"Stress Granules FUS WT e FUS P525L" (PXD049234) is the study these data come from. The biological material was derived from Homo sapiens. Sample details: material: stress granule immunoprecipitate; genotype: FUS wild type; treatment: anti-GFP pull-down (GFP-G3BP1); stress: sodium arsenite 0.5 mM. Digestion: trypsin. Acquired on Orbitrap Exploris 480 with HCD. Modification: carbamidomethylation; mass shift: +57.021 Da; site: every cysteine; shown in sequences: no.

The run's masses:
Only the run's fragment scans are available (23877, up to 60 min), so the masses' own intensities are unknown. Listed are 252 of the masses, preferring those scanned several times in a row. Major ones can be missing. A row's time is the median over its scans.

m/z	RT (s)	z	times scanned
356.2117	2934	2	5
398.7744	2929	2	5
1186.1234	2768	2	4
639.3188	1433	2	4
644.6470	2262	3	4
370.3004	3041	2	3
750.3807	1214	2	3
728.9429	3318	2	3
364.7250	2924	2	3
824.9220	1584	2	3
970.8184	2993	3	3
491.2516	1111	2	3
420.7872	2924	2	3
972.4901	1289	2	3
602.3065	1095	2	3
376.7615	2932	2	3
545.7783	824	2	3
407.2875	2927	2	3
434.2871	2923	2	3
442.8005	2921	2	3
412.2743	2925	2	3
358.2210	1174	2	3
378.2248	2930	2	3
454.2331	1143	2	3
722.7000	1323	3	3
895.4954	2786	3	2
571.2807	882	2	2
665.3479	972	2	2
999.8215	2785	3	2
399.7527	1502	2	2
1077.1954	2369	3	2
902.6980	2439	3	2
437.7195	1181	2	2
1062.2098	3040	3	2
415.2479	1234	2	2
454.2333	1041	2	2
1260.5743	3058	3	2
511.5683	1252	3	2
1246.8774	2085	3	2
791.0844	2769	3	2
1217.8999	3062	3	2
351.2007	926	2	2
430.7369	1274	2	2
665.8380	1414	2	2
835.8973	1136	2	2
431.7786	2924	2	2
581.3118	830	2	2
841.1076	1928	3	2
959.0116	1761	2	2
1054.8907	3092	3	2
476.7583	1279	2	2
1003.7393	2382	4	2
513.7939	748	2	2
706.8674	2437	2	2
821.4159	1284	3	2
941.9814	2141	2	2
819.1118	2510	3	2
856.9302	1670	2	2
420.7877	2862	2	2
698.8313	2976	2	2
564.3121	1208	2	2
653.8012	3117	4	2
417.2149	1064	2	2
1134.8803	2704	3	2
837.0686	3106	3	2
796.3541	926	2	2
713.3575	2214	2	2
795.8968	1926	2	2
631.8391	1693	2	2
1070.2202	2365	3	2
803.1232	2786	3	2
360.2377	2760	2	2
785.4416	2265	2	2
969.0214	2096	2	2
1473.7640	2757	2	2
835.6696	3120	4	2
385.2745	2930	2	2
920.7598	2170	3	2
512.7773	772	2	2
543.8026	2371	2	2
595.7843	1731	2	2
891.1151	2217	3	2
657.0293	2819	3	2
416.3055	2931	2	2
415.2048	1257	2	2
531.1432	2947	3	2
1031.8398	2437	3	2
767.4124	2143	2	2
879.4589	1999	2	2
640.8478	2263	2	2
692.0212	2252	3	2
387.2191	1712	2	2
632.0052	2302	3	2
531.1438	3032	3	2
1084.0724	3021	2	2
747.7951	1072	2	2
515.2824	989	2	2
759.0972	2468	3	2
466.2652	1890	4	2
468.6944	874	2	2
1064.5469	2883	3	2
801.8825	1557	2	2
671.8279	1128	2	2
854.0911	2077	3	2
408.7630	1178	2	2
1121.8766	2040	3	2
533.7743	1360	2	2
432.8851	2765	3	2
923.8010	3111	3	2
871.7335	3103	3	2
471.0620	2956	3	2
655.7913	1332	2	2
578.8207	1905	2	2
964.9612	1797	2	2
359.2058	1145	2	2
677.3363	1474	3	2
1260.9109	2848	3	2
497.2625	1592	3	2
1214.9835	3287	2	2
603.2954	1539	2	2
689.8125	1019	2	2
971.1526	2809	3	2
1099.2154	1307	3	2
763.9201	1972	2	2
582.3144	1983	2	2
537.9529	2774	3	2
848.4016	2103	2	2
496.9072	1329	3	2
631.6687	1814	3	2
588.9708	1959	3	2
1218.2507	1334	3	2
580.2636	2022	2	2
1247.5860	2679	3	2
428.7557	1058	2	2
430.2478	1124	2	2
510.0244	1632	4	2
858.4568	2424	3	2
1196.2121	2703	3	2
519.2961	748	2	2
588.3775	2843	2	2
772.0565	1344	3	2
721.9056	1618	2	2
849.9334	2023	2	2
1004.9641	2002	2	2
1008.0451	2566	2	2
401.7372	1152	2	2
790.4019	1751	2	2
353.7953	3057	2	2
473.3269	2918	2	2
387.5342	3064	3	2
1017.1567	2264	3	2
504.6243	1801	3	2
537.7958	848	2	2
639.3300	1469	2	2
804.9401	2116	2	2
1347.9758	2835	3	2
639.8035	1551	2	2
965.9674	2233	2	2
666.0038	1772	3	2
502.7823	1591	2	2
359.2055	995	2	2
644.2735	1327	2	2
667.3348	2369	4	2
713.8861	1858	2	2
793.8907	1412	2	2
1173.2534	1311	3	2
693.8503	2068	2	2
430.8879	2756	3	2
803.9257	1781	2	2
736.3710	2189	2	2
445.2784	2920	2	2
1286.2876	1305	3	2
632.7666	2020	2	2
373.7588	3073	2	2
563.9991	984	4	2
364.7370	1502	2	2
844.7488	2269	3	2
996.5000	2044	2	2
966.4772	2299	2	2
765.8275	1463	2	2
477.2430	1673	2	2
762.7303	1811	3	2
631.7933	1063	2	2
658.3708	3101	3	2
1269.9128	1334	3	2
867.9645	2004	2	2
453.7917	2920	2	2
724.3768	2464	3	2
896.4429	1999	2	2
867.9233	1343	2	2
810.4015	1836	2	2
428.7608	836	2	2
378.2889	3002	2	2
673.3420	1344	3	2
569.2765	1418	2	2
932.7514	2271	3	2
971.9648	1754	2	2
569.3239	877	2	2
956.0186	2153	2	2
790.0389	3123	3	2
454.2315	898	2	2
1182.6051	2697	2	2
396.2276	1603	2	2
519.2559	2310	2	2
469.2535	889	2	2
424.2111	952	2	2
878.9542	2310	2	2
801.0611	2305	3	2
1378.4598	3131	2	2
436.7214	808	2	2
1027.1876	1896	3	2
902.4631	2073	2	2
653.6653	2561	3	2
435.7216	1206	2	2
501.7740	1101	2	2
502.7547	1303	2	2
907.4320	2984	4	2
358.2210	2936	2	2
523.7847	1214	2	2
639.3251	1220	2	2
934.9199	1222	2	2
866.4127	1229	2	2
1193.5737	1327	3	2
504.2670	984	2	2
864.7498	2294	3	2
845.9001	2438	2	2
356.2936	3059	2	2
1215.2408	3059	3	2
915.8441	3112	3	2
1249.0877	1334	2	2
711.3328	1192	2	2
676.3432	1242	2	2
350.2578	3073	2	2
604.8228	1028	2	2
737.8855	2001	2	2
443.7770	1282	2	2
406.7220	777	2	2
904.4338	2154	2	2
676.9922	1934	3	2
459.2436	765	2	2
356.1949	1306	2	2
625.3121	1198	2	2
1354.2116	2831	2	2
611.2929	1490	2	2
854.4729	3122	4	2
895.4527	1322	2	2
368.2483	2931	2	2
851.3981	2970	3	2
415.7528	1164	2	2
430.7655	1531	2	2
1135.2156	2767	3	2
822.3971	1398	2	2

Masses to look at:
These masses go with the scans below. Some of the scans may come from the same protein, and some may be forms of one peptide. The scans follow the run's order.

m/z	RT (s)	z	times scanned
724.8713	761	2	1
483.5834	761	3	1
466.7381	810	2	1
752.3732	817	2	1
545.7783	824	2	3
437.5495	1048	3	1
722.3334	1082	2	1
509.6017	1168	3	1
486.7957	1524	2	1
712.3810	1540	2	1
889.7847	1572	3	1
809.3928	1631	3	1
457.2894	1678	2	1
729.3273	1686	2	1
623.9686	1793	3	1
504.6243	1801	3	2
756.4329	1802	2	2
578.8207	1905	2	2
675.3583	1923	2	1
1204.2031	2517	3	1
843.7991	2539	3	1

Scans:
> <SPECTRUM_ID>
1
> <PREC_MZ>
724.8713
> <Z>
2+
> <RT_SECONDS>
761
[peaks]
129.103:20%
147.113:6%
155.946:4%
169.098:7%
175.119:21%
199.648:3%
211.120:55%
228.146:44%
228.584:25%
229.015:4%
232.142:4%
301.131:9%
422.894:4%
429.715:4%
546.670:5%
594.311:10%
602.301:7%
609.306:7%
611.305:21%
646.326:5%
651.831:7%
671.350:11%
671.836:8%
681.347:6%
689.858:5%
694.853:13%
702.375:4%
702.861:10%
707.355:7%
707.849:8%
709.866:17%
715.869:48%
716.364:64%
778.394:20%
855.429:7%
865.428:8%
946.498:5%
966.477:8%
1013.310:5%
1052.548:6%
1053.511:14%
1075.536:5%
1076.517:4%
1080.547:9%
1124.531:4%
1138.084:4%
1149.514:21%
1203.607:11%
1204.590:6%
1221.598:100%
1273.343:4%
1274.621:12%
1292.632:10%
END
Fragment ions: 175.119 y1 +R; 232.142 y2 +G; 594.311 y6; 681.347 y7 +S; 778.394 y8 +P; 865.428 y9 +S; 966.477 y10 +T; 1053.511 y11 +S; 1221.598 y13 +PA; 611.305 y13^2; 228.146 b2 +AR; 671.350 b7; 855.429 b9 +PS; 1080.547 b12 +PGA; 609.306 b13^2 +H; 1274.621 b14 +G; 602.301 y13-H2O^2; 211.120 b2-NH3; 1052.548 a12; 715.869 precursor-H2O^2; 716.364 precursor-NH3^2; 169.098 int(PA)
Likeliest peptide: ARPASTSPSPGAHGR
Probability: 0.99
Alternative assignments: n/a

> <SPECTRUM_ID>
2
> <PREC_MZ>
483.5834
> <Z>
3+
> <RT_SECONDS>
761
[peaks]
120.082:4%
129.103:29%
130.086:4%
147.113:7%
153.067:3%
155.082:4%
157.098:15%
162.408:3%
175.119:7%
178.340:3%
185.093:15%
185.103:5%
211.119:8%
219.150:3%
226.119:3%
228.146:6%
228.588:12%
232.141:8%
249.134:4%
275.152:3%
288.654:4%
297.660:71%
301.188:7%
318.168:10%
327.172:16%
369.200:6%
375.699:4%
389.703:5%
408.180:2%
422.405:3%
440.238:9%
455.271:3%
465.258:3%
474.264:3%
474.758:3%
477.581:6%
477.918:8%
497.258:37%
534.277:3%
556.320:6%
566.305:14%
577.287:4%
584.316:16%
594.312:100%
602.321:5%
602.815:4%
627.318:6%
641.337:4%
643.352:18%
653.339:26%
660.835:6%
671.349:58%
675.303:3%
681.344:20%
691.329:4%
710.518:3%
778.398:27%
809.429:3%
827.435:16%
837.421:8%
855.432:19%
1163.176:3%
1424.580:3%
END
The same neutral mass as scan 1, in a different charge state and at about the same time. Shared peaks include scan 1's b2, b7, b9, y1, y2, y6, y7 and y8.
Fragment ions: 175.119 y1 +R; 232.141 y2 +G; 369.200 y3 +H; 185.103 y3^2; 440.238 y4 +A; 497.258 y5 +G; 249.134 y5^2; 594.312 y6 +P; 297.660 y6^2; 681.344 y7 +S; 778.398 y8 +P; 389.703 y8^2; 228.146 b2 +AR; 584.316 b6; 671.349 b7 +S; 855.432 b9 +PS; 577.287 y6-NH3; 211.119 b2-NH3; 465.258 b5-H2O; 566.305 b6-H2O; 653.339 b7-H2O; 327.172 b7-H2O^2; 375.699 b8-H2O^2; 837.421 b9-H2O; 556.320 a6; 643.352 a7; 827.435 a9; 477.581 precursor-H2O^3; 155.082 int(PG); 157.098 int(SP-CO); 185.093 int(SP); 226.119 int(PGA); 477.918 precursor-H2O^3 iso1
Likeliest peptide: ARPASTSPSPGAHGR
Probability: 0.99
Alternative assignments: n/a

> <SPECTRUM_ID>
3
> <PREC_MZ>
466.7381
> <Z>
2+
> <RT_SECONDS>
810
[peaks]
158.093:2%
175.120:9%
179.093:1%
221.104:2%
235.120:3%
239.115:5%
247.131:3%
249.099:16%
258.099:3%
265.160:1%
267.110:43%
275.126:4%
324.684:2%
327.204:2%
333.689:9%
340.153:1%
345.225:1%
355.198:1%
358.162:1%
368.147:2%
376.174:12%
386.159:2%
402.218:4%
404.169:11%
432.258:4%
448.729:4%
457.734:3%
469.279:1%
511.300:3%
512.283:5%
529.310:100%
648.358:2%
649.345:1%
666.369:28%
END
Fragment ions: 175.120 y1 +R; 345.225 y3 +GL; 432.258 y4 +S; 529.310 y5 +P; 265.160 y5^2; 666.369 y6 +H; 333.689 y6^2; 402.218 y7^2 +H; 267.110 b2 +[+42.0106]-SH; 404.169 b3 +H; 158.093 y1-NH3; 511.300 y5-H2O; 512.283 y5-NH3; 648.358 y6-H2O; 649.345 y6-NH3; 324.684 y6-H2O^2; 249.099 b2-H2O; 386.159 b3-H2O; 239.115 a2; 376.174 a3; 457.734 precursor-H2O^2; 235.120 int(HP); 247.131 int(HH-CO); 275.126 int(HH); 355.198 int(PSGL)
Likeliest peptide: [+42.0106]-SHHPSGLR
Probability: 0.99
Alternative assignments: n/a

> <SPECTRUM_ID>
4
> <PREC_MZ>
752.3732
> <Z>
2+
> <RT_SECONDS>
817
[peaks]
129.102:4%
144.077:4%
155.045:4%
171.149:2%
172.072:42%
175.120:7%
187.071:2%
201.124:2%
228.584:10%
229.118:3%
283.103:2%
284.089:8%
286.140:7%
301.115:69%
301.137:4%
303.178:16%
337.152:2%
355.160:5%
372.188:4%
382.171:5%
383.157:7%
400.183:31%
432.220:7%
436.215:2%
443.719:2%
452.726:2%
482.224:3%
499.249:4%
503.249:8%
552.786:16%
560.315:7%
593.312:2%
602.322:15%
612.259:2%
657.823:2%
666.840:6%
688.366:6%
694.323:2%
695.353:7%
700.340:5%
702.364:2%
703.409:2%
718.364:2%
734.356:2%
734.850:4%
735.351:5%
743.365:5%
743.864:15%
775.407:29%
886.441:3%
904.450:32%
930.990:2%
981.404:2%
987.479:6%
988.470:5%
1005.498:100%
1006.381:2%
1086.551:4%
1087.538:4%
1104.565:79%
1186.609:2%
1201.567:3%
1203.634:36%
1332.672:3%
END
Fragment ions: 175.120 y1 +R; 303.178 y2 +Q; 432.220 y3 +E; 560.315 y4 +K; 688.366 y5 +Q; 775.407 y6 +S; 904.450 y7 +E; 452.726 y7^2; 1005.498 y8 +T; 503.249 y8^2; 1104.565 y9 +V; 552.786 y9^2; 1203.634 y10 +V; 602.322 y10^2; 1332.672 y11 +E; 666.840 y11^2; 695.353 y12^2 +G; 172.072 b2 +NG; 301.115 b3 +E; 400.183 b4 +V; 499.249 b5 +V; 1201.567 b11; 886.441 y7-H2O; 443.719 y7-H2O^2; 987.479 y8-H2O; 988.470 y8-NH3; 1086.551 y9-H2O; 1087.538 y9-NH3; 1186.609 y10-NH3; 593.312 y10-H2O^2; 155.045 b2-NH3; 283.103 b3-H2O; 284.089 b3-NH3; 382.171 b4-H2O; 383.157 b4-NH3; 482.224 b5-NH3; 144.077 a2; 372.188 a4; 743.365 precursor-H2O^2; 743.864 precursor-NH3^2; 187.071 int(GE); 201.124 int(VT); 229.118 int(EV); 286.140 int(GEV)
Likeliest peptide: NGEVVTESQKEQR
Probability: 0.99
Alternative assignments: n/a

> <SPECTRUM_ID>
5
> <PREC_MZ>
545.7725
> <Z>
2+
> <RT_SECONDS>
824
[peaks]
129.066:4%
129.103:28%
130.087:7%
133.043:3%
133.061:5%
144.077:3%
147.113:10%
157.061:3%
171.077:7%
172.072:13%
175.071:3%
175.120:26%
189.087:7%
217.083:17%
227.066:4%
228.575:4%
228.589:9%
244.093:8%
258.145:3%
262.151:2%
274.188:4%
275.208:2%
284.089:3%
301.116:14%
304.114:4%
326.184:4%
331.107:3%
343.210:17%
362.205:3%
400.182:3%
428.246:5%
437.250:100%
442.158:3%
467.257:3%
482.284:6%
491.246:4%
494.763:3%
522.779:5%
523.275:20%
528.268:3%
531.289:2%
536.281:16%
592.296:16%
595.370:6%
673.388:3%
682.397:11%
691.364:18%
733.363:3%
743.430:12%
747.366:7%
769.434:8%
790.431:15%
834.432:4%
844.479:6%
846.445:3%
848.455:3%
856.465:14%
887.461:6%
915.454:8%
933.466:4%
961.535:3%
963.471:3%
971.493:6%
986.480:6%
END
Compared with scan 4, this peptide measures about 413.20 Da lighter. Recurring here: that scan's b2, b3 and b4. Moved by the same mass: scan 4's y4 to 147.113 (y1 here), y6 to 362.205 (y3 here), y7 to 491.246 (y4 here), y8 to 592.296 (y5 here), y9 to 691.364 (y6 here).
Fragment ions: 147.113 y1 +K; 362.205 y3 +SQ; 491.246 y4 +E; 592.296 y5 +T; 691.364 y6 +V; 790.431 y7 +V; 172.072 b2 +NG; 301.116 b3 +E; 400.182 b4 +V; 129.103 y1-H2O; 130.087 y1-NH3; 258.145 y2-NH3; 284.089 b3-NH3; 144.077 a2
Likeliest peptide: NGEVVTESQK
Probability: 0.99
Alternative assignments: n/a

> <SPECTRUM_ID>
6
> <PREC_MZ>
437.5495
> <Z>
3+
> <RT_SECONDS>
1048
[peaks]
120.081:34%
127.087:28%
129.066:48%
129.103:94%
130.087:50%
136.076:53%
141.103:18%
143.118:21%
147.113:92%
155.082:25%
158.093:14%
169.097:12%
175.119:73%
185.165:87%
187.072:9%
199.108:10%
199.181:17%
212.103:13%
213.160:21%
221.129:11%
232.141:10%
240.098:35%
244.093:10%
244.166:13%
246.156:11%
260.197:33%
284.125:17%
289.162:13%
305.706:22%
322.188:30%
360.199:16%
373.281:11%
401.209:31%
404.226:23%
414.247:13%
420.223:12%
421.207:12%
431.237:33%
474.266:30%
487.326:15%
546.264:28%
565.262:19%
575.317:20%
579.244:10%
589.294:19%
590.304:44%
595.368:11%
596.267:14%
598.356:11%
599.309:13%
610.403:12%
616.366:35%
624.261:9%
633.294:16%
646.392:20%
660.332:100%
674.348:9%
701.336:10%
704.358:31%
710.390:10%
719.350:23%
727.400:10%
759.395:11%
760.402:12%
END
Fragment ions: 175.119 y1 +R; 289.162 y2 +N; 360.199 y3 +A; 431.237 y4 +A; 546.264 y5 +D; 633.294 y6 +S; 565.262 b5; 158.093 y1-NH3; 199.108 b2-NH3; 660.332 b6-H2O; 136.076 imm. Y
Likeliest peptide: SKYADLSDAANR
Probability: 0.99
Alternative assignments: n/a

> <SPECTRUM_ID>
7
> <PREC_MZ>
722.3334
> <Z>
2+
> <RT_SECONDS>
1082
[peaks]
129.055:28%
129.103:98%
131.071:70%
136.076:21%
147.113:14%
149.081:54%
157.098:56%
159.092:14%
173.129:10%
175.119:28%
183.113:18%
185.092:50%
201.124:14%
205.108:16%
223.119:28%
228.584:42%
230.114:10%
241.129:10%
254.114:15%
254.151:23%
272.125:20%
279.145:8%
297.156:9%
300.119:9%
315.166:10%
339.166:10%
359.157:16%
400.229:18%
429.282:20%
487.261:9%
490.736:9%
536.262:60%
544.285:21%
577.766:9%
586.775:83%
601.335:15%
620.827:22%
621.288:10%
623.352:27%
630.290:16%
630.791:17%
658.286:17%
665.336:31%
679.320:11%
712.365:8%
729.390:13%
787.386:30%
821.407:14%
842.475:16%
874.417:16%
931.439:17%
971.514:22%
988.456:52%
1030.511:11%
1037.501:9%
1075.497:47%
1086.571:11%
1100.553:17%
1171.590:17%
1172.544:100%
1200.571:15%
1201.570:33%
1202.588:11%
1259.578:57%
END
Fragment ions: 175.119 y1 +R; 400.229 y3 +PQ; 487.261 y4 +S; 544.285 y5 +G; 787.386 y7 +GW; 874.417 y8 +S; 931.439 y9 +G; 988.456 y10 +G; 1075.497 y11 +S; 1172.544 y12 +P; 586.775 y12^2; 1259.578 y13 +S; 630.290 y13^2; 185.092 b2 +SP; 272.125 b3 +S; 577.766 y12-H2O^2; 621.288 y13-H2O^2; 254.114 b3-H2O; 157.098 a2; 159.092 imm. W; 630.791 y13^2 iso1
Likeliest peptide: SPSPSGGSGWGSPQR
Probability: 0.99
Alternative assignments: n/a

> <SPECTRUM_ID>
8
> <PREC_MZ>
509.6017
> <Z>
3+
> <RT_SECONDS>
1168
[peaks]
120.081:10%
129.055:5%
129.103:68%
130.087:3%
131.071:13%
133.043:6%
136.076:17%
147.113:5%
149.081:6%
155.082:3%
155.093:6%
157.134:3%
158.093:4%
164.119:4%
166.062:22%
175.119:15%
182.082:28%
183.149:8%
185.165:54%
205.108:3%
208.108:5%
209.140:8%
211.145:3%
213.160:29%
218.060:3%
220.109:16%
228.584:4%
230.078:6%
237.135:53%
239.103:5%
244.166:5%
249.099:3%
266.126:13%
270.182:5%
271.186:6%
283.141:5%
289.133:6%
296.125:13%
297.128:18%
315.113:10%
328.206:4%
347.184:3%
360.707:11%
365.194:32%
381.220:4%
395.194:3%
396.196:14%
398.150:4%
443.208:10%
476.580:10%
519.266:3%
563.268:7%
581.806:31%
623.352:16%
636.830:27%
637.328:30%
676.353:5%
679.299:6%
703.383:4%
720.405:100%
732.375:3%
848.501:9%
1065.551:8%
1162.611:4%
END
Fragment ions: 175.119 y1 +R; 623.352 y5; 720.405 y6 +P; 360.707 y6^2; 848.501 y7 +K; 1065.551 y9 +GC; 1162.611 y10 +P; 581.806 y10^2; 476.580 y12^3 +HQ; 237.135 b2 +VH; 365.194 b3 +Q; 519.266 b5 +PG; 679.299 b6 +C; 158.093 y1-NH3; 703.383 y6-NH3; 636.830 y11-H2O^2; 637.328 y11-NH3^2; 347.184 b3-H2O; 395.194 b7-H2O^2; 209.140 a2; 155.082 int(PG); 183.149 int(PL-CO); 211.145 int(PL); 218.060 int(GC); 266.126 int(HQ); 283.141 int(QPG); 289.133 int(CK); 315.113 int(PGC); 443.208 int(PGCK); 120.081 imm. F; 133.043 imm. C(cam)
Likeliest peptide: VHQPGCKPLSTFR
Probability: 0.99
Alternative assignments: n/a

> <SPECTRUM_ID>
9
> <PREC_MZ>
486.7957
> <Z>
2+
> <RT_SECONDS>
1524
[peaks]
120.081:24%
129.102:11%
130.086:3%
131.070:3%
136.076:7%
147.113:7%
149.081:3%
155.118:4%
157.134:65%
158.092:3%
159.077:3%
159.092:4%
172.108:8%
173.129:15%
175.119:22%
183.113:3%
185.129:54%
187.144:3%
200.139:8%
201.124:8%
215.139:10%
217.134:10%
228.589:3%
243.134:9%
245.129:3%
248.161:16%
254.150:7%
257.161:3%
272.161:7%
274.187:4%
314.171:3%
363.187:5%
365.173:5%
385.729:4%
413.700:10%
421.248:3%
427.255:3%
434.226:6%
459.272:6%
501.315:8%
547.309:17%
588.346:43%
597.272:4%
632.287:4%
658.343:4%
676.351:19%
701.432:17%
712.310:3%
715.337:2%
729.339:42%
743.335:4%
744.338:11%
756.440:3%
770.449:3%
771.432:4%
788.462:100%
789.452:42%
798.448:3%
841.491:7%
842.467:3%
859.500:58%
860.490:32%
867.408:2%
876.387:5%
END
Fragment ions: 175.119 y1 +R; 274.187 y2 +V; 501.315 y4 +NI; 588.346 y5 +S; 701.432 y6 +L; 788.462 y7 +S; 859.500 y8 +A; 185.129 b2 +IA; 272.161 b3 +S; 158.092 y1-NH3; 257.161 y2-NH3; 770.449 y7-H2O; 771.432 y7-NH3; 385.729 y7-H2O^2; 841.491 y8-H2O; 842.467 y8-NH3; 421.248 y8-H2O^2; 254.150 b3-H2O; 157.134 a2; 159.077 int(AS); 173.129 int(SL-CO); 183.113 int(SL-H2O); 201.124 int(SL)
Likeliest peptide: IASLSNIVR
Probability: 0.99
Alternative assignments: n/a

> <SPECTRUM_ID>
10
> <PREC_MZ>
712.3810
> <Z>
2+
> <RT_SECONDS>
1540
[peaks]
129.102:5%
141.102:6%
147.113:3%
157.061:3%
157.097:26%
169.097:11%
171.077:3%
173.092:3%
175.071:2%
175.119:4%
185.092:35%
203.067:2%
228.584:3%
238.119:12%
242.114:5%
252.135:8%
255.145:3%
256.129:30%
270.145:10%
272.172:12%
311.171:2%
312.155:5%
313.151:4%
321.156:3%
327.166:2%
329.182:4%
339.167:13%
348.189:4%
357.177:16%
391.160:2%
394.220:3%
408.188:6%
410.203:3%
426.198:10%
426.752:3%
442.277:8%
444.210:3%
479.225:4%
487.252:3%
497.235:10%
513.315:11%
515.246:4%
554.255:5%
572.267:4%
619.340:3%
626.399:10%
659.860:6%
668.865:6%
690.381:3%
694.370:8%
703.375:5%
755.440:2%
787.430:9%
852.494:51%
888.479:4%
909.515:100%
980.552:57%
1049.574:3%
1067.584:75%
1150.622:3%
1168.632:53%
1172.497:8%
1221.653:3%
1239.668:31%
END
Fragment ions: 175.119 y1 +R; 272.172 y2 +P; 442.277 y4 +GL; 513.315 y5 +A; 626.399 y6 +L; 755.440 y7 +E; 852.494 y8 +P; 426.752 y8^2; 909.515 y9 +G; 980.552 y10 +A; 1067.584 y11 +S; 1168.632 y12 +T; 1239.668 y13 +A; 668.865 y14^2 +P; 185.092 b2 +SP; 256.129 b3 +A; 357.177 b4 +T; 444.210 b5 +S; 515.246 b6 +A; 572.267 b7 +G; 255.145 y2-NH3; 1049.574 y11-H2O; 1150.622 y12-H2O; 1221.653 y13-H2O; 659.860 y14-H2O^2; 238.119 b3-H2O; 339.167 b4-H2O; 426.198 b5-H2O; 497.235 b6-H2O; 554.255 b7-H2O; 157.097 a2; 329.182 a4; 487.252 a6; 703.375 precursor-H2O^2; 141.102 int(PA-CO); 169.097 int(PA); 173.092 int(AT); 252.135 int(PAT-H2O); 270.145 int(PAT); 313.151 int(SAGP)
Likeliest peptide: SPATSAGPELAGLPR
Probability: 0.99
Alternative assignments: n/a

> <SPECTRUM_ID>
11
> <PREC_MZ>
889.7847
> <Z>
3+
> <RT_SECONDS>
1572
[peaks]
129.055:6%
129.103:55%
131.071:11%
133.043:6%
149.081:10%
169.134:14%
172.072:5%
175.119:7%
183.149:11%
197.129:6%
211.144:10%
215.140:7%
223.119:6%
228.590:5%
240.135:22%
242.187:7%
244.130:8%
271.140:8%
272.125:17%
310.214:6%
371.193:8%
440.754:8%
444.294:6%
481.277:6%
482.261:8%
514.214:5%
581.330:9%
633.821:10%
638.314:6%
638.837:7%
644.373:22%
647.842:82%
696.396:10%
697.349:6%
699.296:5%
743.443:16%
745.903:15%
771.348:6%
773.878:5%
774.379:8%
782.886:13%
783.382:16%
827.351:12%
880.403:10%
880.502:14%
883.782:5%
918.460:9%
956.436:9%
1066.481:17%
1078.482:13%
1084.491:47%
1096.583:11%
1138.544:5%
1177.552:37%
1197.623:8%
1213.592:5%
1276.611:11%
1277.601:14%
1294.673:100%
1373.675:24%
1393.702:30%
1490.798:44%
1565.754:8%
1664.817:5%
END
Fragment ions: 175.119 y1 +R; 444.294 y4 +IVG; 644.373 y6 +AE; 743.443 y7 +V; 880.502 y8 +H; 440.754 y8^2; 1096.583 y10 +SE; 1197.623 y11 +T; 1294.673 y12 +P; 647.842 y12^2; 1490.798 y14 +PV; 745.903 y14^2; 1213.592 y23^2; 242.187 b2 +LK; 918.460 b9; 1078.482 b10 +C; 1177.552 b11 +V; 1373.675 b13 +PV; 638.837 y12-H2O^2; 883.782 precursor-H2O^3; 169.134 int(VP-CO); 197.129 int(VP); 482.261 int(PVPTS); 133.043 imm. C(cam)
Likeliest peptide: LKGSSNTTECVPVPTSEHVAEIVGR
Probability: 0.99
Alternative assignments: n/a

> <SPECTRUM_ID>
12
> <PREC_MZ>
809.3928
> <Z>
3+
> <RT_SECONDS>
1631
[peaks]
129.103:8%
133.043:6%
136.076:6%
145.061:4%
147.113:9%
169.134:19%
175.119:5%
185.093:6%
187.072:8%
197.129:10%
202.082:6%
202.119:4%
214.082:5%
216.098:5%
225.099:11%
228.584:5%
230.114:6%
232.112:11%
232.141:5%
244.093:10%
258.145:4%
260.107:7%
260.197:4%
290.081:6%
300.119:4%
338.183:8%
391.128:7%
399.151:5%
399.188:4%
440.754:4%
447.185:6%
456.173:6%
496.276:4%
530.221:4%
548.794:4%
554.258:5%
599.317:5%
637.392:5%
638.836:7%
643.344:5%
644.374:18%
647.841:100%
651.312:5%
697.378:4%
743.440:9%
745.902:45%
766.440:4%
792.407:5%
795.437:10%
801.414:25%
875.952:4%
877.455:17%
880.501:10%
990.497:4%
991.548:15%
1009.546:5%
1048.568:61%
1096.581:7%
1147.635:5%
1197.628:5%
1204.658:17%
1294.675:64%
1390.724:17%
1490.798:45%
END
Compared with scan 11, this peptide measures about 241.18 Da lighter. Recurring here: that scan's y8, y8^2, y10, y11, y12, y12^2, y14 and y14^2.
Fragment ions: 175.119 y1 +R; 232.141 y2 +G; 644.374 y6; 743.440 y7 +V; 880.501 y8 +H; 440.754 y8^2; 1009.546 y9 +E; 1096.581 y10 +S; 548.794 y10^2; 1197.628 y11 +T; 599.317 y11^2; 1294.675 y12 +P; 647.841 y12^2; 697.378 y13^2 +V; 1490.798 y14 +P; 745.902 y14^2; 795.437 y15^2 +V; 990.497 y18^2 +TEC; 145.061 b2 +GS; 447.185 b5 +SNT; 638.836 y12-H2O^2; 214.082 b3-H2O; 530.221 b6-H2O; 169.134 int(VP-CO); 197.129 int(VP); 202.082 int(SN); 216.098 int(NT); 232.112 int(CV-CO); 260.107 int(CV); 290.081 int(EC); 391.128 int(TEC); 651.312 int(PTSEHV); 133.043 imm. C(cam)
Likeliest peptide: GSSNTTECVPVPTSEHVAEIVGR
Probability: 0.99
Alternative assignments: n/a

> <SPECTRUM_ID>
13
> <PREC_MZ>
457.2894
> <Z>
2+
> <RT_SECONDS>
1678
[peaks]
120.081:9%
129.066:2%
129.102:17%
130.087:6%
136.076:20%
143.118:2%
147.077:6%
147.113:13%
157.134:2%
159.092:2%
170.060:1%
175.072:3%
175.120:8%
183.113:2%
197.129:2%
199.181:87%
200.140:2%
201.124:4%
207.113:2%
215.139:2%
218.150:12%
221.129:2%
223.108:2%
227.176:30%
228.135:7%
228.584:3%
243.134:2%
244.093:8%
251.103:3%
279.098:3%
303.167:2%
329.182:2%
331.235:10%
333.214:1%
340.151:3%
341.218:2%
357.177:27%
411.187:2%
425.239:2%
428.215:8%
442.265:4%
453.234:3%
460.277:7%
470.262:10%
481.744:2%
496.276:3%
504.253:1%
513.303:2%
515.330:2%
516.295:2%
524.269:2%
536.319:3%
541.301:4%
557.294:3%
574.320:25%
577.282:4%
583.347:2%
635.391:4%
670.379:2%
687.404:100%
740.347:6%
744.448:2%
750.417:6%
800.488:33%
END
Fragment ions: 147.113 y1 +K; 218.150 y2 +A; 331.235 y3 +L; 460.277 y4 +E; 574.320 y5 +N; 687.404 y6 +L; 800.488 y7 +L; 227.176 b2 +LL; 583.347 b5 +LNE; 129.102 y1-H2O; 130.087 y1-NH3; 200.140 y2-H2O; 201.124 y2-NH3; 442.265 y4-H2O; 557.294 y5-NH3; 670.379 y6-NH3; 199.181 a2; 215.139 int(EL-CO); 228.135 int(LN); 243.134 int(EL); 244.093 int(NE); 341.218 int(LLN); 357.177 int(LNE); 428.215 int(NELA); 470.262 int(LLNE)
Likeliest peptide: LLLNELAK
Probability: 0.99
Alternative assignments: n/a

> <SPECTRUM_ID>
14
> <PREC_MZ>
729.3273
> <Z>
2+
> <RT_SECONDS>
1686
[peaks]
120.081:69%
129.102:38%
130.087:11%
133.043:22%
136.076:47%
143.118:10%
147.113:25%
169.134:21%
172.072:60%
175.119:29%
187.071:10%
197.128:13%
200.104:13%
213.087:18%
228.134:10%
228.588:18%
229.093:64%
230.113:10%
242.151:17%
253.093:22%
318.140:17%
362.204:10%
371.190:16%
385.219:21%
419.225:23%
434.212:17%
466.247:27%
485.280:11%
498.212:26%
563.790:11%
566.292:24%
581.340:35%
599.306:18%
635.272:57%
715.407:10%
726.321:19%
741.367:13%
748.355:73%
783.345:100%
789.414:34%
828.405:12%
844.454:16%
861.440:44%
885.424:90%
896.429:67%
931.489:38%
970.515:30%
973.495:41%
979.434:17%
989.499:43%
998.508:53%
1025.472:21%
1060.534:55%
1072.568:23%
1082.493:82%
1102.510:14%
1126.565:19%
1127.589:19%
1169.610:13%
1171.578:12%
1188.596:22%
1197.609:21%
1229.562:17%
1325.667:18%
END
Fragment ions: 147.113 y1 +K; 362.204 y4 +GSA; 419.225 y5 +G; 566.292 y6 +F; 726.321 y7 +C; 783.345 y8 +G; 896.429 y9 +L; 1025.472 y10 +E; 1082.493 y11 +G; 1229.562 y12 +F; 172.072 b2 +NG; 229.093 b3 +G; 129.102 y1-H2O; 130.087 y1-NH3; 120.081 imm. F; 133.043 imm. C(cam)
Likeliest peptide: NGGFGELGCFGGSAK
Probability: 0.99
Alternative assignments: n/a

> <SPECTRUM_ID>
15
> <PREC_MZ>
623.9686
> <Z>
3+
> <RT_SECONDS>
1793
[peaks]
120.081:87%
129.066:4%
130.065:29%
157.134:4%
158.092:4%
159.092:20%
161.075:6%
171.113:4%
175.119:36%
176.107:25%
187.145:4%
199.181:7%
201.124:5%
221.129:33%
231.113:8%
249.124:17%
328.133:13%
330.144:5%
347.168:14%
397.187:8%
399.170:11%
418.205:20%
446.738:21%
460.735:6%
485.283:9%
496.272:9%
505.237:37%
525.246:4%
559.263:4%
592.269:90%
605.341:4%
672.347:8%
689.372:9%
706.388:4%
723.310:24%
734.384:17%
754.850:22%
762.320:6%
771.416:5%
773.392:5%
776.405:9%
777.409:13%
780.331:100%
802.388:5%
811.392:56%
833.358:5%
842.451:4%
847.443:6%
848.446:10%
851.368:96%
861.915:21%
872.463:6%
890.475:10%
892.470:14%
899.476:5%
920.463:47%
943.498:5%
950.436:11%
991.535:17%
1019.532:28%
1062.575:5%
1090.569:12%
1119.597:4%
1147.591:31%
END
Fragment ions: -
Likeliest peptide: none found

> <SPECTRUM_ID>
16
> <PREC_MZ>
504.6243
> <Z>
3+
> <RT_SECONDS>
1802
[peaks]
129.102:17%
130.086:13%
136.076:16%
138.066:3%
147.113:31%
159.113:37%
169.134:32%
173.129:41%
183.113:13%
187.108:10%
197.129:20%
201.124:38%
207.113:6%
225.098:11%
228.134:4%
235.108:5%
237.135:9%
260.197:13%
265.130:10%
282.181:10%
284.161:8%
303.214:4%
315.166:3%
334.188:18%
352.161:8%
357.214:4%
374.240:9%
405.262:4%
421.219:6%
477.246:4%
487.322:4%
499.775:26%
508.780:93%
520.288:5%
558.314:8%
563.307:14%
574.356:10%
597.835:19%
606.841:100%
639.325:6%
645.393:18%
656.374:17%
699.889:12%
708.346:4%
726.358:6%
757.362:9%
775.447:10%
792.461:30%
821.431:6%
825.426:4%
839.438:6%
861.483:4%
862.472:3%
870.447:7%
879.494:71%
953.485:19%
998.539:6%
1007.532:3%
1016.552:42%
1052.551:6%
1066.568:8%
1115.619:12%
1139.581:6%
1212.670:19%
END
Fragment ions: 147.113 y1 +K; 260.197 y2 +I; 374.240 y3 +N; 487.322 y4 +L; 574.356 y5 +S; 645.393 y6 +A; 792.461 y7 +F; 879.494 y8 +S; 1016.552 y9 +H; 508.780 y9^2; 1115.619 y10 +V; 558.314 y10^2; 1212.670 y11 +P; 606.841 y11^2; 656.374 y12^2 +V; 699.889 y13^2 +S; 201.124 b2 +IS; 129.102 y1-H2O; 130.086 y1-NH3; 357.214 y3-NH3; 861.483 y8-H2O; 862.472 y8-NH3; 998.539 y9-H2O; 499.775 y9-H2O^2; 597.835 y11-H2O^2; 183.113 b2-H2O; 282.181 b3-H2O; 1007.532 b10-H2O; 173.129 a2; 159.113 int(SV-CO); 169.134 int(VP-CO); 187.108 int(SV); 197.129 int(VP); 207.113 int(SF-CO); 225.098 int(HS); 228.134 int(LN); 235.108 int(SF); 237.135 int(VH); 284.161 int(SVP); 315.166 int(SLN); 334.188 int(PVH); 421.219 int(PVHS); 639.325 int(PVHSFA)
Likeliest peptide: ISVPVHSFASLNIK
Probability: 0.99
Alternative assignments: n/a

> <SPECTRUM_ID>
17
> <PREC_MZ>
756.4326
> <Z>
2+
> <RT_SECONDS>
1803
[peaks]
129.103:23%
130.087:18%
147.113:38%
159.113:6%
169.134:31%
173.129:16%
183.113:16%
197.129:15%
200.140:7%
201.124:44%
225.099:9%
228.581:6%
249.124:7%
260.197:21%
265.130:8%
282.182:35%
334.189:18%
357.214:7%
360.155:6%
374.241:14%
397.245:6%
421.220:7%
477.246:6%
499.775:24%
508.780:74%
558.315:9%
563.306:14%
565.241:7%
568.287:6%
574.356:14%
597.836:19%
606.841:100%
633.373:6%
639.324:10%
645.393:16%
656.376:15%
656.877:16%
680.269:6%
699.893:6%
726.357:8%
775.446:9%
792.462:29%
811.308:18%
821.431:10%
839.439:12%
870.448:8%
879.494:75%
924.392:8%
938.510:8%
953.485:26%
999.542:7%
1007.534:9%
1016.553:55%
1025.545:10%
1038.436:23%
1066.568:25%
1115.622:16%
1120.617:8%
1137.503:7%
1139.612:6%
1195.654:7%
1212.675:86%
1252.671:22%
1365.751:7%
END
The same neutral mass as scan 16, at another charge and at about the same time. The peaks in common include that scan's y9, y9^2, y10, y10^2, y11, y11^2, y12^2 and y13^2.
Fragment ions: 147.113 y1 +K; 260.197 y2 +I; 374.241 y3 +N; 574.356 y5 +SL; 645.393 y6 +A; 792.462 y7 +F; 879.494 y8 +S; 1016.553 y9 +H; 508.780 y9^2; 1115.622 y10 +V; 558.315 y10^2; 1212.675 y11 +P; 606.841 y11^2; 656.376 y12^2 +V; 699.893 y13^2 +S; 201.124 b2 +IS; 397.245 b4 +VP; 633.373 b6 +VH; 938.510 b9 +SFA; 1025.545 b10 +S; 1252.671 b12 +LN; 1365.751 b13 +I; 129.103 y1-H2O; 130.087 y1-NH3; 357.214 y3-NH3; 499.775 y9-H2O^2; 1195.654 y11-NH3; 597.836 y11-H2O^2; 183.113 b2-H2O; 282.182 b3-H2O; 1007.534 b10-H2O; 1120.617 b11-H2O; 173.129 a2; 169.134 int(VP-CO); 197.129 int(VP); 225.099 int(HS); 334.189 int(PVH); 421.220 int(PVHS); 568.287 int(PVHSF); 639.324 int(PVHSFA); 656.877 y12^2 iso1
Likeliest peptide: ISVPVHSFASLNIK
Probability: 0.99
Alternative assignments: n/a

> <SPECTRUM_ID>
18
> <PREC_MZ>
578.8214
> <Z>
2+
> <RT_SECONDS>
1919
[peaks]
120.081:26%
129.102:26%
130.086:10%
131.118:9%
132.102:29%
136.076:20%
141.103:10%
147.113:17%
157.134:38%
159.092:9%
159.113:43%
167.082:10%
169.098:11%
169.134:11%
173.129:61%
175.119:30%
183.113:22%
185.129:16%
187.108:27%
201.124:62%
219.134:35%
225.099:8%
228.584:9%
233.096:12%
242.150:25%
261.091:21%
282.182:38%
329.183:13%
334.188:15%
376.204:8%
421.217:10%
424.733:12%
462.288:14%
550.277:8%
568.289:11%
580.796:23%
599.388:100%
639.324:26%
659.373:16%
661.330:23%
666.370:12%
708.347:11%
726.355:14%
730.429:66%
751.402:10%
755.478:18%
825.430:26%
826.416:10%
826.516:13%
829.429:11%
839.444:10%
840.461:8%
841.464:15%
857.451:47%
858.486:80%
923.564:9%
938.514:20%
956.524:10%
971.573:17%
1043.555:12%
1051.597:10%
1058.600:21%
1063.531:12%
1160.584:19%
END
Relative to scan 17, the neutral mass is about 355.22 Da lighter. The peaks in common include scan 17's b2 and b9. Moved by the same mass: scan 17's y5 to 219.134 (y2 here), y9 to 661.330 (y6 here), y11 to 857.451 (y8 here).
Fragment ions: 132.102 y1 +L; 219.134 y2 +S; 661.330 y6; 857.451 y8 +PV; 956.524 y9 +V; 1043.555 y10 +S; 201.124 b2 +IS; 938.514 b9; 839.444 y8-H2O; 183.113 b2-H2O; 282.182 b3-H2O; 173.129 a2; 334.188 int(PVH); 421.217 int(PVHS); 568.289 int(PVHSF); 639.324 int(PVHSFA); 120.081 imm. F
Likeliest peptide: ISVPVHSFASL
Probability: 0.99
Alternative assignments: n/a

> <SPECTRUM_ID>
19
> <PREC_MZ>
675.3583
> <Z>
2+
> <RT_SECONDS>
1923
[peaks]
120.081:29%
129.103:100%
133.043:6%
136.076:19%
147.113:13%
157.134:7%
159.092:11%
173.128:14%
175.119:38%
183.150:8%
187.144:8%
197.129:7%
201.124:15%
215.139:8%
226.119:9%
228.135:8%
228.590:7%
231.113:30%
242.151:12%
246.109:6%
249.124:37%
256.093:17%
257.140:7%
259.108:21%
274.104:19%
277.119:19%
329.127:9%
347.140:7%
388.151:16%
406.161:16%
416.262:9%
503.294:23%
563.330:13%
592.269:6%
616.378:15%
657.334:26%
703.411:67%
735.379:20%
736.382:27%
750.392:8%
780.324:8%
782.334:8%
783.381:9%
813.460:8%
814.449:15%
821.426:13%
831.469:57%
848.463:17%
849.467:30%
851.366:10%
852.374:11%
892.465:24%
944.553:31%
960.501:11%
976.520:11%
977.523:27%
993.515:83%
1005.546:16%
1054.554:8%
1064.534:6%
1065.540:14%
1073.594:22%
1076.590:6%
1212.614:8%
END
Fragment ions: 175.119 y1 +R; 416.262 y3 +LQ; 503.294 y4 +S; 616.378 y5 +L; 703.411 y6 +S; 831.469 y7 +Q; 944.553 y8 +L; 1073.594 y9 +E; 277.119 b2 +EF; 406.161 b3 +E; 813.460 y7-H2O; 814.449 y7-NH3; 259.108 b2-H2O; 388.151 b3-H2O; 249.124 a2; 120.081 imm. F
Likeliest peptide: EFELQSLSLQR
Probability: 0.99
Alternative assignments: n/a

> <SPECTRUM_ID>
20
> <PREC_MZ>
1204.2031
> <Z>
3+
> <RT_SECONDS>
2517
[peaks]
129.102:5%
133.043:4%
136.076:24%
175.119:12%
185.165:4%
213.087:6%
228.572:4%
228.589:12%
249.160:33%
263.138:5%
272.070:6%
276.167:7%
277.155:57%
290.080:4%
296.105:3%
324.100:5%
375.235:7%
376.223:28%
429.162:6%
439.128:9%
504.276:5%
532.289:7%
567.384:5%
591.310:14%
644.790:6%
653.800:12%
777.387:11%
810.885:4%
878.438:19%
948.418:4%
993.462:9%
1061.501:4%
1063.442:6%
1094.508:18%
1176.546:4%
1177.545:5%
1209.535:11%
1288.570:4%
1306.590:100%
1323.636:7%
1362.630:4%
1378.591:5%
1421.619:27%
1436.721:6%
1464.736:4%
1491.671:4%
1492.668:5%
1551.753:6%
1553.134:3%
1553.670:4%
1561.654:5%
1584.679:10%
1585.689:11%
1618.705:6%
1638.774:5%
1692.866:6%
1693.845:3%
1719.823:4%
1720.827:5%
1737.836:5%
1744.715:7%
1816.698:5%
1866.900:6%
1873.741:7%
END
Fragment ions: 175.119 y1 +R; 276.167 y2 +T; 375.235 y3 +V; 504.276 y4 +E; 591.310 y5 +S; 777.387 y6 +W; 878.438 y7 +T; 993.462 y8 +D; 1094.508 y9 +T; 1209.535 y10 +D; 1306.590 y11 +P; 653.800 y11^2; 1421.619 y12 +D; 1584.679 y13 +Y; 1744.715 y14 +C; 1873.741 y15 +E; 1561.654 y27^2; 277.155 b2 +IY; 376.223 b3 +V; 1323.636 b12; 1436.721 b13 +L; 1551.753 b14 +D; 1638.774 b15 +S; 1737.836 b16 +V; 1866.900 b17 +E; 1618.705 b28^2; 1288.570 y11-H2O; 644.790 y11-H2O^2; 1553.134 y27-NH3^2; 810.885 b15-H2O^2; 1719.823 b16-H2O; 249.160 a2; 213.087 int(DP); 263.138 int(YV); 272.070 int(EC-H2O); 290.080 int(EC); 296.105 int(CY-CO); 324.100 int(CY); 429.162 int(DPDT); 439.128 int(CYD); 133.043 imm. C(cam); 136.076 imm. Y; 1585.689 y13 iso1; 1720.827 b16-H2O iso1
Likeliest peptide: IYVLGGYDGHTFLDSVECYDPDTDTWSEVTR
Probability: 0.99
Alternative assignments: n/a

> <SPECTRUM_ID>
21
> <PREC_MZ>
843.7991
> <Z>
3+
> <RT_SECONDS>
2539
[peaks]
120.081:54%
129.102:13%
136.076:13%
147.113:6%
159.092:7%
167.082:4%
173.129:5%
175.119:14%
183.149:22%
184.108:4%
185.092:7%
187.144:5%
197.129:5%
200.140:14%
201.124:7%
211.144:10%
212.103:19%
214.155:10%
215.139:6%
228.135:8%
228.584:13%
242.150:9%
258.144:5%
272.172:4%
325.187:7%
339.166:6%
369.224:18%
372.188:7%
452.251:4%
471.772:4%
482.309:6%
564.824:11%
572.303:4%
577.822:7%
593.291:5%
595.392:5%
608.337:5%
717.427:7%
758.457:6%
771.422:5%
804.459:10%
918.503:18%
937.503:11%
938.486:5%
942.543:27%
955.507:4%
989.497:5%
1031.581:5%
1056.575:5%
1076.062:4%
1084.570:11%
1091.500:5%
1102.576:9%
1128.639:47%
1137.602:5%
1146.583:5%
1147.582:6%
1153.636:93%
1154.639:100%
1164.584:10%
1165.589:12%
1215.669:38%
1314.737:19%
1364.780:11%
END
Fragment ions: 175.119 y1 +R; 717.427 y7; 804.459 y8 +S; 918.503 y9 +N; 1031.581 y10 +L; 1128.639 y11 +P; 564.824 y11^2; 608.337 y12^2 +S; 242.150 b2 +QI; 771.422 b7; 955.507 b9 +PS; 1102.576 b10 +F; 1215.669 b11 +I; 1314.737 b12 +V; 325.187 b3-H2O; 937.503 b9-H2O; 938.486 b9-NH3; 1084.570 b10-H2O; 214.155 a2; 120.081 imm. F
Likeliest peptide: QITIIDSPSFIVSPLNSSSALALR
Probability: 0.99
Alternative assignments: n/a
Likely interfering peptide: FSTSGLSISGLNPLPNPSYLLPPR (3+, m/z 843.12): 272.172 y2; 369.224 y3; 482.309 y4; 593.291 b6; 595.392 y5; 758.457 y6; 942.543 y8; 1153.636 y10; 1164.584 b12

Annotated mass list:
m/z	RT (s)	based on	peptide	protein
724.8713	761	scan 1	ARPASTSPSPGAHGR	SRRM3
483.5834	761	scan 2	ARPASTSPSPGAHGR	SRRM3
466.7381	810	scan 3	[+42.0106]-SHHPSGLR	PRPH
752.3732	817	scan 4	NGEVVTESQKEQR	PRPH
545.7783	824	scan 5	NGEVVTESQK	PRPH
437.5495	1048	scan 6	SKYADLSDAANR	PRPH
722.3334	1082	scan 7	SPSPSGGSGWGSPQR	SRRM3
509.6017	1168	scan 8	VHQPGCKPLSTFR	MEX3A
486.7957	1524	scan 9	IASLSNIVR	NIN
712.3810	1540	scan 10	SPATSAGPELAGLPR	MEX3A
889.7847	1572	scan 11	LKGSSNTTECVPVPTSEHVAEIVGR	MEX3A
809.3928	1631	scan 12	GSSNTTECVPVPTSEHVAEIVGR	MEX3A
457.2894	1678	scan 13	LLLNELAK	MTCL2
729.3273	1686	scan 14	NGGFGELGCFGGSAK	MEX3A
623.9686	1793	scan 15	unknown	-
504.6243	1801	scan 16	ISVPVHSFASLNIK	PRPH
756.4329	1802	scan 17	ISVPVHSFASLNIK	PRPH
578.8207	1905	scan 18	ISVPVHSFASL	PRPH
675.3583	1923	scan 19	EFELQSLSLQR	MTCL2
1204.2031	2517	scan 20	IYVLGGYDGHTFLDSVECYDPDTDTWSEVTR	KEAP1
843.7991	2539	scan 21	QITIIDSPSFIVSPLNSSSALALR	GNL3

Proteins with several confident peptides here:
- Scans 1, 2 and 7: 2 peptides of Serine/arginine repetitive matrix protein 3 (SRRM3, A6NNA2). These scans cover residues 299-313 and 465-479 of its 597 residues.
- Scans 3, 4, 5, 6, 16, 17 and 18: 6 peptides of Peripherin (PRPH, P41219). These scans cover residues 2-9, 289-300, 407-420 and 447-459 of its 470 residues.
- Scans 8, 10, 11, 12 and 14: 5 peptides of RNA-binding protein MEX3A (MEX3A, A1L020). These scans cover residues 13-27, 126-150, 323-335 and 428-442 of its 520 residues.
- Scans 13 and 19: 2 peptides of Microtubule cross-linking factor 2 (MTCL2, O94964). These scans cover residues 539-546 and 874-884 of its 1661 residues.